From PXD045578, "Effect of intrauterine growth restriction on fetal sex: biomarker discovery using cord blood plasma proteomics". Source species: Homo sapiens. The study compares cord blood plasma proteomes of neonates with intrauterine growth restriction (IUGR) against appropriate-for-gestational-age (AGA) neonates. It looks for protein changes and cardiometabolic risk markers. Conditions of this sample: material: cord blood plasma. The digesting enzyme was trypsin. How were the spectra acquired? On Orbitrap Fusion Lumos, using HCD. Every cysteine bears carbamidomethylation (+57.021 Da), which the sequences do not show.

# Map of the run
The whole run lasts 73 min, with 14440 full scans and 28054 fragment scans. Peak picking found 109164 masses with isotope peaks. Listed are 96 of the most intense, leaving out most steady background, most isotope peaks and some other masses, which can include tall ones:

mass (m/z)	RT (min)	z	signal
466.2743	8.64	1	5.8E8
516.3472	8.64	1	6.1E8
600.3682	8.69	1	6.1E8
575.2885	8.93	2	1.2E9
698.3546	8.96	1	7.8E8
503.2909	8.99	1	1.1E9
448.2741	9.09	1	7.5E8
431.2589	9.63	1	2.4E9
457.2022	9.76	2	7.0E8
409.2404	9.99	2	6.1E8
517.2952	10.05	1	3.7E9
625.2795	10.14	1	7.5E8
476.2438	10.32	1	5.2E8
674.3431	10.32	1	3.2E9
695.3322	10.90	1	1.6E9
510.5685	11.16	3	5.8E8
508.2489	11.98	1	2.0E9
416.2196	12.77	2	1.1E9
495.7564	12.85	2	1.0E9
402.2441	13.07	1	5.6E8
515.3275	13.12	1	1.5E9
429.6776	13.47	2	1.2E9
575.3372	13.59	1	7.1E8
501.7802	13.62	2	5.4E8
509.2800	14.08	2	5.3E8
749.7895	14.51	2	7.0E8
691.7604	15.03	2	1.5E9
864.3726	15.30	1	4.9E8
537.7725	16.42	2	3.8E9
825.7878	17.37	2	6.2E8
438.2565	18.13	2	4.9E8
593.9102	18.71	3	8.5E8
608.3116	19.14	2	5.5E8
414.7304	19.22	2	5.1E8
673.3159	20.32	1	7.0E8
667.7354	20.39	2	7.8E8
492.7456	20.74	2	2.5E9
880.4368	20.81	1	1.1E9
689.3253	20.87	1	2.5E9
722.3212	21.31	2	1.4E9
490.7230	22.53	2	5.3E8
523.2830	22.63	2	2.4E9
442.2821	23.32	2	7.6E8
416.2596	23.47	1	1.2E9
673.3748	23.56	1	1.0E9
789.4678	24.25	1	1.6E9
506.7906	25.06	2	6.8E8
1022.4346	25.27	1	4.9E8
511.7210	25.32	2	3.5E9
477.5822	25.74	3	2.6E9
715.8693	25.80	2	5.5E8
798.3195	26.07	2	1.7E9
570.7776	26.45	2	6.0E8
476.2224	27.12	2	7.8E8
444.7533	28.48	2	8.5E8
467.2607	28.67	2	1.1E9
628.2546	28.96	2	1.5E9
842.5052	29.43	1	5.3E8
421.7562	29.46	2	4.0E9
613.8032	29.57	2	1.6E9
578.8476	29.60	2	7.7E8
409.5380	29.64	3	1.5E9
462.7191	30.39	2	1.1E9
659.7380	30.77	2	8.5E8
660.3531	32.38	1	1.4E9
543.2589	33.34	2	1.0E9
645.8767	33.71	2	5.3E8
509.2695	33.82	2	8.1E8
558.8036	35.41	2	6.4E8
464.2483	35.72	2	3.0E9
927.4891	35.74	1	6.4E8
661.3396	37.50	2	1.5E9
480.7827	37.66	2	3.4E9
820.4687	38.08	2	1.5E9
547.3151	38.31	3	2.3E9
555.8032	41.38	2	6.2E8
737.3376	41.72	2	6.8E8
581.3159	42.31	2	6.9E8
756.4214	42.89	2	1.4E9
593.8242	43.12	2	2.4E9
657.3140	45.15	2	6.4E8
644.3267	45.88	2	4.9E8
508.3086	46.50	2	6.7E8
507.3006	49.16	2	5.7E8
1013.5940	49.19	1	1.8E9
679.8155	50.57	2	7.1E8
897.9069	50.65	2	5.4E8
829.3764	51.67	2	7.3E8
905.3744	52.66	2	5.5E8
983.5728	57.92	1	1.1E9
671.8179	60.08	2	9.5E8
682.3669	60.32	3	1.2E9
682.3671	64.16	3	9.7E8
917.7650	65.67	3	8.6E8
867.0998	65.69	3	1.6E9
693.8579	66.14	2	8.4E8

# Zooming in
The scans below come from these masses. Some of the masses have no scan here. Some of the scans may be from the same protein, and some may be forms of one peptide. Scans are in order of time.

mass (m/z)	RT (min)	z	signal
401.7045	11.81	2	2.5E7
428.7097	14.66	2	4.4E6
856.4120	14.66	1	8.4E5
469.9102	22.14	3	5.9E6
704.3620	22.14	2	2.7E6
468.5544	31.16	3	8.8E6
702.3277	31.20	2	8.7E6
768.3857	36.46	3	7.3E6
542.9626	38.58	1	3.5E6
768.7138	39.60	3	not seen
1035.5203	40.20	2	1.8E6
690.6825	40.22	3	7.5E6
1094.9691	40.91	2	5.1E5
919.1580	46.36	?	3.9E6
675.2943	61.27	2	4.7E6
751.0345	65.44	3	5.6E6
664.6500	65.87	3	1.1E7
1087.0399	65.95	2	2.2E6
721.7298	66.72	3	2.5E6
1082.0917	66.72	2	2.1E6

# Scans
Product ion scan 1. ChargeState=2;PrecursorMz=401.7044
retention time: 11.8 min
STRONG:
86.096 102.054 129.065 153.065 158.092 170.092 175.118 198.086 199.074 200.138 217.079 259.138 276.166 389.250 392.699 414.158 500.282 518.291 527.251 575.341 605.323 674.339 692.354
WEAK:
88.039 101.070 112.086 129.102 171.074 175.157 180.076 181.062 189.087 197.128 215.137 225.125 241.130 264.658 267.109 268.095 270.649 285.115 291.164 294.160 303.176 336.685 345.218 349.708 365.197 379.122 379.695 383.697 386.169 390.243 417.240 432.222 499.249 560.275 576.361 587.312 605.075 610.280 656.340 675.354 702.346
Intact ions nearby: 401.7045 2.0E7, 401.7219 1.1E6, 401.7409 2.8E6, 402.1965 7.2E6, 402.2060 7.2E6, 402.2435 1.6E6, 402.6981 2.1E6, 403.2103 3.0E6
Sequence: QS[-18.0106]SEITR
Est. probability: 85%
Close rivals: other, probability 15%
Protein: Alpha-2-macroglobulin (A2M, P01023)
Annotated peaks: 86.10 is Imm-L/I; 101.07 is a(1); 102.05 is Imm-E; 112.09 is Imm-R-NH3; 158.09 is y(1)-NH3; 170.09 is a(2); 175.12 is y(1); 180.08 is b(2)-H2O; 181.06 is b(2)-NH3; 189.09 is int SE-CO; 197.13 is int IT-H2O; 198.09 is b(2); 215.14 is int IT; 217.08 is int SE; 259.14 is y(2)-NH3; 267.11 is b(3)-H2O; 268.10 is b(3)-NH3; 276.17 is y(2); 285.12 is b(3); 294.16 is y(5)-H2O 2+; 389.25 is y(3); 392.70 is precursor-H2O 2+; 414.16 is b(4); 500.28 is y(4)-H2O; 518.29 is y(4); 587.31 is y(5)-H2O; 605.32 is y(5); 610.28 is b(6)-H2O; 656.34 is y(6)-H2O; 674.34 is y(6)

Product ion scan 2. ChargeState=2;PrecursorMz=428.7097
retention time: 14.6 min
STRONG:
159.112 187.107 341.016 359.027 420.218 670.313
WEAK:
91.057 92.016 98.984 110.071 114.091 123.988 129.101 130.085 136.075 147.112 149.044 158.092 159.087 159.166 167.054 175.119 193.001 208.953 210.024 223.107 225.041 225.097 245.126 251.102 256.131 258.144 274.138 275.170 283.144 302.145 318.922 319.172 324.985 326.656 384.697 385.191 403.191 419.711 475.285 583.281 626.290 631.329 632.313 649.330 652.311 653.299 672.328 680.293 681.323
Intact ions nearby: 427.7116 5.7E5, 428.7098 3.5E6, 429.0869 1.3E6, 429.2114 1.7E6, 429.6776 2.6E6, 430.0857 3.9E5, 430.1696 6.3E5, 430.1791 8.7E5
Sequence: SVSYTGSR
Est. probability: 99%
Protein: Alpha-2-macroglobulin (A2M, P01023)
Annotated peaks: 136.08 is Imm-Y; 158.09 is y(1)-NH3; 159.11 is a(2); 175.12 is y(1); 187.11 is b(2); 223.11 is int SY-CO; 245.13 is y(2)-NH3; 251.10 is int SY; 256.13 is b(3)-H2O; 274.14 is b(3); 302.15 is y(3)-NH3; 319.17 is y(3); 326.66 is y(6)-H2O 2+; 385.19 is y(7) 2+; 403.19 is y(4)-NH3; 420.22 is y(4); 583.28 is y(5); 670.31 is y(6)

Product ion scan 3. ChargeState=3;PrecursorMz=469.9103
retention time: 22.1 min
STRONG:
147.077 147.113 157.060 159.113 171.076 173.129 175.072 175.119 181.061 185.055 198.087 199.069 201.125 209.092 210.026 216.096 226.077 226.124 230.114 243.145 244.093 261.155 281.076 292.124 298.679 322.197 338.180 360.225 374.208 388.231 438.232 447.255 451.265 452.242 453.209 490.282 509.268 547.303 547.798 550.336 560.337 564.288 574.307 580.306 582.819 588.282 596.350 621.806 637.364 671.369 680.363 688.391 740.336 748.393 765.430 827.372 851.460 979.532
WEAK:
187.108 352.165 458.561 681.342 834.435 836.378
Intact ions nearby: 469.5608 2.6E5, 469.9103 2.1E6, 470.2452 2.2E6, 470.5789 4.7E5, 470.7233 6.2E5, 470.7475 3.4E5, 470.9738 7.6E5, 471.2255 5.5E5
Sequence: NEANKYQISVNK
Est. probability: 99%
Protein: Fibrinogen beta chain (FGB, P02675)
Annotated peaks: 147.11 is y(1); 159.11 is int SV-CO; 173.13 is int IS-CO; 187.11 is int SV; 201.13 is int IS; 216.10 is a(2); 243.15 is y(2)-H2O; 244.09 is b(2); 261.16 is y(2); 360.23 is y(3); 447.26 is y(4); 490.28 is y(8) 2+; 547.30 is y(9) 2+; 560.34 is y(5); 574.31 is y(10)-NH3 2+; 582.82 is y(10) 2+; 671.37 is y(6)-NH3; 688.39 is y(6); 834.44 is y(7)-NH3; 851.46 is y(7)

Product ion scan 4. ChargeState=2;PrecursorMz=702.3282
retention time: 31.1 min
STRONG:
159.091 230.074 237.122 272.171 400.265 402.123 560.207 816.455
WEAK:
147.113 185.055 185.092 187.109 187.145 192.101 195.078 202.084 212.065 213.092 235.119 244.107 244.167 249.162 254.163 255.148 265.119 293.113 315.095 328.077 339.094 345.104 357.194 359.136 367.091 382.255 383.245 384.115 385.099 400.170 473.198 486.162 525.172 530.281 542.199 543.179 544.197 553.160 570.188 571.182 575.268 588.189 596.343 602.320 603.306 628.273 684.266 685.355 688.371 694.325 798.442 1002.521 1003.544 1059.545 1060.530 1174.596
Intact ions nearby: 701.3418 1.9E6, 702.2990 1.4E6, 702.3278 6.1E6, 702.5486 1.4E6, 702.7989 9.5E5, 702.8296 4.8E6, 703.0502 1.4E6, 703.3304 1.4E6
Sequence: DNDGWLTSDPRK
Est. probability: 99%
Protein: Fibrinogen beta chain (FGB, P02675)
Annotated peaks: 147.11 is y(1); 159.09 is Imm-W; 202.08 is a(2); 212.07 is b(2)-H2O; 230.07 is b(2); 244.11 is int GW; 328.08 is b(3)-NH3; 345.10 is b(3); 359.14 is int DGW; 382.26 is y(3)-H2O; 383.25 is y(3)-NH3; 384.12 is b(4)-H2O; 385.10 is b(4)-NH3; 400.27 is y(3); 402.12 is b(4); 530.28 is y(9) 2+; 570.19 is b(5)-H2O; 571.18 is b(5)-NH3; 602.32 is y(5); 684.27 is b(6)-NH3; 685.36 is y(6)-H2O; 798.44 is y(7)-H2O; 816.46 is y(7); 1002.52 is y(8); 1059.55 is y(9); 1174.60 is y(10)

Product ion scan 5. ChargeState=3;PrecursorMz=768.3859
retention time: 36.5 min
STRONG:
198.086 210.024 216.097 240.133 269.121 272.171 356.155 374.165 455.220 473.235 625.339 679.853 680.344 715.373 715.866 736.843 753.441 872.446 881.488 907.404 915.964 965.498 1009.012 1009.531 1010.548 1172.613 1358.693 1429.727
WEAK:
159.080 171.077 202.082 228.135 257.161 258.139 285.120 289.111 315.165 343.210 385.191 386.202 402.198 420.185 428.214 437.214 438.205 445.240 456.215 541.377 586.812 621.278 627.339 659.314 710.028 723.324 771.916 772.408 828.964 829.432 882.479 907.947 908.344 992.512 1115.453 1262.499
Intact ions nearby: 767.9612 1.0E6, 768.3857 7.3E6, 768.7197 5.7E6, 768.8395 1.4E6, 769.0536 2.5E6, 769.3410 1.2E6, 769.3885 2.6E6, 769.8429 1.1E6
Sequence: ASQSVSSNLAWYQQKPGQAPR
Est. probability: 99%
Protein: Immunoglobulin kappa variable 3D-15 (IGKV3D-15, A0A087WSY6) (or a close relative)
Annotated peaks: 198.09 is int SQ-H2O; 202.08 is int SN; 216.10 is int SQ; 228.14 is int NL; 257.16 is int QK; 269.12 is b(3)-H2O; 272.17 is y(2); 289.11 is int SSN; 315.17 is int QSV; 343.21 is y(3); 356.16 is b(4)-H2O; 374.17 is b(4); 386.20 is int SNLA; 402.20 is int SQSV; 420.19 is int YQQ; 445.24 is a(5); 455.22 is b(5)-H2O; 473.24 is b(5); 586.81 is y(10) 2+; 625.34 is y(6); 679.85 is y(11) 2+; 715.37 is y(12) 2+; 753.44 is y(7); 771.92 is y(13) 2+; 872.45 is y(15) 2+; 881.49 is y(8); 907.95 is b(17)-H2O 2+; 915.96 is y(16) 2+; 965.50 is y(17) 2+; 1009.01 is y(18) 2+; 1172.61 is y(10); 1358.69 is y(11); 1429.73 is y(12)

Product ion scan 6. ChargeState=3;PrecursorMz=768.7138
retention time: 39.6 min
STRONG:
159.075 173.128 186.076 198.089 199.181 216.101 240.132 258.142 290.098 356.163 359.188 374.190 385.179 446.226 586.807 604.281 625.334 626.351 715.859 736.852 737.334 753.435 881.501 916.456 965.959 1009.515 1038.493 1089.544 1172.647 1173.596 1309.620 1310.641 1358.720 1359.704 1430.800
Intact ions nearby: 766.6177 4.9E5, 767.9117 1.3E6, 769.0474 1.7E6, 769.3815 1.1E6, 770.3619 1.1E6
Relative to scan 5, this peptide measures about 0.98 Da heavier. Shared peaks include scan 5's y(6), y(7) and y(8). Moved by the same mass, divided by the ion's charge: scan 5's y(10) to 1173.60, y(11) to 1359.70, y(12) 2+ to 715.86, y(16) 2+ to 916.46, y(18) 2+ to 1009.52.
Sequence: ASQSVSSNLAWYQ[+0.9840]QKPGQAPR
Est. probability: 75%
Close rivals: ASQSVSSN[+0.9840]LAWYQQKPGQAPR, probability 5%; ASQSVSSNLAWYQQ[+0.9840]KPGQAPR, probability 5%
Positional isomers that this scan does not fully resolve.
Protein: Immunoglobulin kappa variable 3D-15 (IGKV3D-15, A0A087WSY6) (or a close relative)
Annotated peaks under the best match: 159.08 is b(2); 356.16 is b(4)-H2O; 625.33 is y(6); 715.86 is y(12) 2+; 753.44 is y(7); 881.50 is y(8); 916.46 is y(16) 2+; 1009.52 is y(18) 2+; 1173.60 is y(10); 1359.70 is y(11)

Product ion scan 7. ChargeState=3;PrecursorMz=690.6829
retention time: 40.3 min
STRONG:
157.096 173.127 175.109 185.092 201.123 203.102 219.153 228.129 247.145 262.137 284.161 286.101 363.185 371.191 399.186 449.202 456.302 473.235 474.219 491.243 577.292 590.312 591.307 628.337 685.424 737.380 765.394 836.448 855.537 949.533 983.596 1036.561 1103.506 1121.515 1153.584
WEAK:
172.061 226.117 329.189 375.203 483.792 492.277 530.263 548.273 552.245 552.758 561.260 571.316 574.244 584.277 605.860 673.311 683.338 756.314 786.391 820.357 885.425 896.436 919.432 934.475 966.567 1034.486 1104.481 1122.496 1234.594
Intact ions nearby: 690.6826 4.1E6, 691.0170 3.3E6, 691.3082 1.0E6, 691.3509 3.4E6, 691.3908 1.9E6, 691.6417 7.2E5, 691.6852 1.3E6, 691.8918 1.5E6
Sequence: TTVM[+15.9949]VKNEDSLVFVQTDK
Est. probability: 99%
Protein: Alpha-2-macroglobulin (A2M, P01023)
Annotated peaks: 173.13 is int TV-CO; 175.11 is a(2); 185.09 is b(2)-H2O; 201.12 is int TV; 203.10 is b(2); 247.15 is int VF; 262.14 is y(2); 284.16 is b(3)-H2O; 363.19 is y(3); 375.20 is int M[+15.9949]VK; 449.20 is b(4); 473.24 is y(4)-H2O; 474.22 is y(4)-NH3; 491.24 is y(4); 530.26 is b(5)-H2O; 548.27 is b(5); 561.26 is b(10) 2+; 590.31 is y(5); 737.38 is y(6); 836.45 is y(7); 896.44 is b(16)-NH3 2+; 934.48 is y(16) 2+; 949.53 is y(8); 1034.49 is b(9); 1036.56 is y(9); 1103.51 is b(10)-H2O; 1104.48 is b(10)-NH3; 1121.52 is b(10); 1234.59 is b(11)

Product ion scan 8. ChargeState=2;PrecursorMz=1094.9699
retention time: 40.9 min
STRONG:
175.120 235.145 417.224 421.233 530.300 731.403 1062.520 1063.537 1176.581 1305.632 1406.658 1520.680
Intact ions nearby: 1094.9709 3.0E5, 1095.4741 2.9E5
Sequence: VYCDMNTENGGW[+31.9898]TVIQNR
Est. probability: 35%
Close rivals: other, probability 65%
Protein: Fibrinogen beta chain (FGB, P02675), if the peptide is right
Annotated peaks: 175.12 is y(1); 235.15 is a(2); 417.22 is y(3); 530.30 is y(4); 1062.52 is y(9); 1176.58 is y(10); 1305.63 is y(11); 1406.66 is y(12); 1520.68 is y(13)

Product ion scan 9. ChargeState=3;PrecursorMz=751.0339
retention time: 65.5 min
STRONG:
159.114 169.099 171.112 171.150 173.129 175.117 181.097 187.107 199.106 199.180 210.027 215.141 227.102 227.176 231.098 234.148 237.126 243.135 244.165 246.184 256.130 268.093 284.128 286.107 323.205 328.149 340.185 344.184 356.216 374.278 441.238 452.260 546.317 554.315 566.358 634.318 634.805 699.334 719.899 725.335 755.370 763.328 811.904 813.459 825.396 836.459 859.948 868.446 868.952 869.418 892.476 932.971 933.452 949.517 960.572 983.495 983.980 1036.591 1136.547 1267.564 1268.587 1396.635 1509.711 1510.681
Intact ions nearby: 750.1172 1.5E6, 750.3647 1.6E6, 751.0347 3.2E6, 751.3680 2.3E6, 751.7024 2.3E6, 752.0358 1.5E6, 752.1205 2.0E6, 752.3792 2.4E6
Sequence: MGPTELLIEMEDW[+31.9898]KGDKVK
Est. probability: 80%
Close rivals: other, probability 20%
Protein: Fibrinogen beta chain (FGB, P02675), if the peptide is right
Annotated peaks: 246.18 is y(2); 256.13 is int GPT; 328.15 is int PTE; 356.22 is int ELL; 374.28 is y(3); 546.32 is y(5); 554.32 is int PTELL; 755.37 is y(12) 2+; 811.90 is y(13) 2+; 859.95 is y(14)-NH3 2+; 868.45 is y(14) 2+; 868.95 is y(14) 2+ M+1; 892.48 is y(7); 932.97 is y(15) 2+; 983.50 is y(16) 2+; 1136.55 is y(9); 1396.64 is y(11); 1509.71 is y(12)

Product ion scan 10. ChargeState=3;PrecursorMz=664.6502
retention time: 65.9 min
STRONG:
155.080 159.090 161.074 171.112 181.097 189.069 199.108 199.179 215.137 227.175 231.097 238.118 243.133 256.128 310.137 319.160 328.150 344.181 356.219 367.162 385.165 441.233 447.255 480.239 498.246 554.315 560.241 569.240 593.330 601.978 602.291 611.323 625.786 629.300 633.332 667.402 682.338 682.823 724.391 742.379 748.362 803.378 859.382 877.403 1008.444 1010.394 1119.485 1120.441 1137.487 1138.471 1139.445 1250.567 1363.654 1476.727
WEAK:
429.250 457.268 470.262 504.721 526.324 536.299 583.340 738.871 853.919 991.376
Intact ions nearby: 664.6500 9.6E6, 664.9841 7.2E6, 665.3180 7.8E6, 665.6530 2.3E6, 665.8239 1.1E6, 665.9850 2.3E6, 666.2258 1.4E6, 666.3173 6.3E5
Sequence: MGPTELLIEMEDWKGDK
Est. probability: 99%
Protein: Fibrinogen beta chain (FGB, P02675)
Annotated peaks: 155.08 is int GP; 159.09 is Imm-W; 161.07 is a(2); 171.11 is int PT-CO; 181.10 is int PT-H2O; 189.07 is b(2); 199.11 is int PT; 199.18 is int LL-CO; 215.14 is int EL-CO; 227.18 is int LL; 231.10 is int TE; 238.12 is int GPT-H2O; 243.13 is int EL; 256.13 is int GPT; 310.14 is int PTE-H2O; 319.16 is y(3); 328.15 is int PTE; 344.18 is int TEL; 356.22 is int ELL; 429.25 is y(4)-H2O; 441.23 is int PTEL; 447.26 is y(4); 457.27 is int TELL; 504.72 is y(8) 2+; 554.32 is int PTELL; 560.24 is y(9)-H2O 2+; 569.24 is y(9) 2+; 625.79 is y(10) 2+; 629.30 is b(6); 633.33 is y(5); 667.40 is int PTELLI; 682.34 is y(11) 2+; 738.87 is y(12) 2+; 742.38 is b(7); 748.36 is y(6); 853.92 is y(14) 2+; 859.38 is y(7)-H2O; 877.40 is y(7); 1008.44 is y(8); 1119.49 is y(9)-H2O; 1137.49 is y(9); 1250.57 is y(10); 1363.65 is y(11); 1476.73 is y(12)

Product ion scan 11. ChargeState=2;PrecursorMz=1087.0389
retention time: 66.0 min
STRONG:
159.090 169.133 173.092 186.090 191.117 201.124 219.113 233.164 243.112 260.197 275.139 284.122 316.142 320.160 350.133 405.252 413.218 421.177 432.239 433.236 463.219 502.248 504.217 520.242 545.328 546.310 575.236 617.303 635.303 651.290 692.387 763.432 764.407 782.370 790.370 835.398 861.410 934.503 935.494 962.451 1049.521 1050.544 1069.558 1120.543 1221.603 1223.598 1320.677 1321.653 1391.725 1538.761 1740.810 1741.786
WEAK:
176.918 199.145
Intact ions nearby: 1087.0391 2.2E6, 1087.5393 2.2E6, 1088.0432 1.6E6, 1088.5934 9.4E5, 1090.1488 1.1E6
Sequence: TAFISDFAVTADGNAFIGDIK
Est. probability: 99%
Protein: Inter-alpha-trypsin inhibitor heavy chain H1 (ITIH1, P19827)
Annotated peaks: 173.09 is b(2); 191.12 is int AF-CO; 201.12 is int IS; 219.11 is int AF; 260.20 is y(2); 320.16 is b(3); 350.13 is int SDF; 432.24 is y(4); 433.24 is b(4); 463.22 is int FISD; 545.33 is y(5); 617.30 is b(6)-H2O; 635.30 is b(6); 692.39 is y(6); 763.43 is y(7); 782.37 is b(7); 835.40 is b(8)-H2O; 934.50 is y(9); 1049.52 is y(10); 1120.54 is y(11); 1221.60 is y(12); 1320.68 is y(13); 1391.73 is y(14); 1538.76 is y(15); 1740.81 is y(17)

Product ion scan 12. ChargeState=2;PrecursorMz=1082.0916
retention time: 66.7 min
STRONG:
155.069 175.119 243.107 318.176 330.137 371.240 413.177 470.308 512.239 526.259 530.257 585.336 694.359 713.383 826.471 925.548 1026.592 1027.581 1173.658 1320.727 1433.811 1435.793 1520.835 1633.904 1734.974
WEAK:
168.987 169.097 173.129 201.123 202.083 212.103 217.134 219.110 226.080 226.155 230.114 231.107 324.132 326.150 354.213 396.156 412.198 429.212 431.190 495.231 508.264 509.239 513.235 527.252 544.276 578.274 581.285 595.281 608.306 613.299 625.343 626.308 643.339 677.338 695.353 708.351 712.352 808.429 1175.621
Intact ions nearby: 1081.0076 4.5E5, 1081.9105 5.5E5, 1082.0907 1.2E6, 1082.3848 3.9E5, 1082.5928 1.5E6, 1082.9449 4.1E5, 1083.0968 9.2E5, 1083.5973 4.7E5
Sequence: VSNQTLSLFFTVLQDVPVR
Est. probability: 99%
Protein: Alpha-2-macroglobulin (A2M, P01023)
Annotated peaks: 169.10 is b(2)-H2O; 173.13 is int LS-CO; 175.12 is y(1); 201.12 is int LS; 202.08 is int SN; 212.10 is int QT-H2O; 230.11 is int QT; 243.11 is int NQ; 330.14 is int SNQ; 354.21 is y(3)-NH3; 371.24 is y(3); 429.21 is b(4); 431.19 is int SNQT; 470.31 is y(4); 512.24 is b(5)-H2O; 513.24 is b(5)-NH3; 530.26 is b(5); 585.34 is y(5); 626.31 is b(6)-NH3; 643.34 is b(6); 712.35 is b(7)-H2O; 826.47 is y(7); 925.55 is y(8); 1026.59 is y(9); 1173.66 is y(10); 1320.73 is y(11); 1433.81 is y(12); 1520.84 is y(13); 1734.97 is y(15)

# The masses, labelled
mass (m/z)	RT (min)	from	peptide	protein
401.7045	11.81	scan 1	QS[-18.0106]SEITR	A2M
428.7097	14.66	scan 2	SVSYTGSR	A2M
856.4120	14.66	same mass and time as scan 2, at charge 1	SVSYTGSR	A2M
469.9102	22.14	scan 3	NEANKYQISVNK	FGB
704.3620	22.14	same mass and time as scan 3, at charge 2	NEANKYQISVNK	FGB
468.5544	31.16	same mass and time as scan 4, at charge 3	DNDGWLTSDPRK	FGB
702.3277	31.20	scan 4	DNDGWLTSDPRK	FGB
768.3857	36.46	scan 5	ASQSVSSNLAWYQQKPGQAPR	IGKV3D-15 (or a close relative)
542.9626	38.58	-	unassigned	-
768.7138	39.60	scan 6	ASQSVSSNLAWYQ[+0.9840]QKPGQAPR (site uncertain)	IGKV3D-15 (or a close relative)
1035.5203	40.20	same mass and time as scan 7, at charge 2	TTVM[+15.9949]VKNEDSLVFVQTDK	A2M
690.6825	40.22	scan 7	TTVM[+15.9949]VKNEDSLVFVQTDK	A2M
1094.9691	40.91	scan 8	VYCDMNTENGGW[+31.9898]TVIQNR (only a guess)	FGB, if the peptide is right
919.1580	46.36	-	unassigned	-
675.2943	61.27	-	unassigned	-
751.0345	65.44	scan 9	MGPTELLIEMEDW[+31.9898]KGDKVK (uncertain)	FGB, if the peptide is right
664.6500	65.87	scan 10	MGPTELLIEMEDWKGDK	FGB
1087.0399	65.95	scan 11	TAFISDFAVTADGNAFIGDIK	ITIH1
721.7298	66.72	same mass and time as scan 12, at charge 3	VSNQTLSLFFTVLQDVPVR	A2M
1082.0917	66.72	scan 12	VSNQTLSLFFTVLQDVPVR	A2M

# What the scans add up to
- Scans 1, 2, 7 and 12: 4 peptides of Alpha-2-macroglobulin (A2M, P01023). These scans cover residues 118-135, 339-345, 1366-1373 and 1422-1440 of its 1474 residues.
- Scans 3, 4 and 10: 3 peptides of Fibrinogen beta chain (FGB, P02675). These scans cover residues 335-351, 363-374 and 411-422 of its 491 residues. Scans 8 and 9 may belong here too.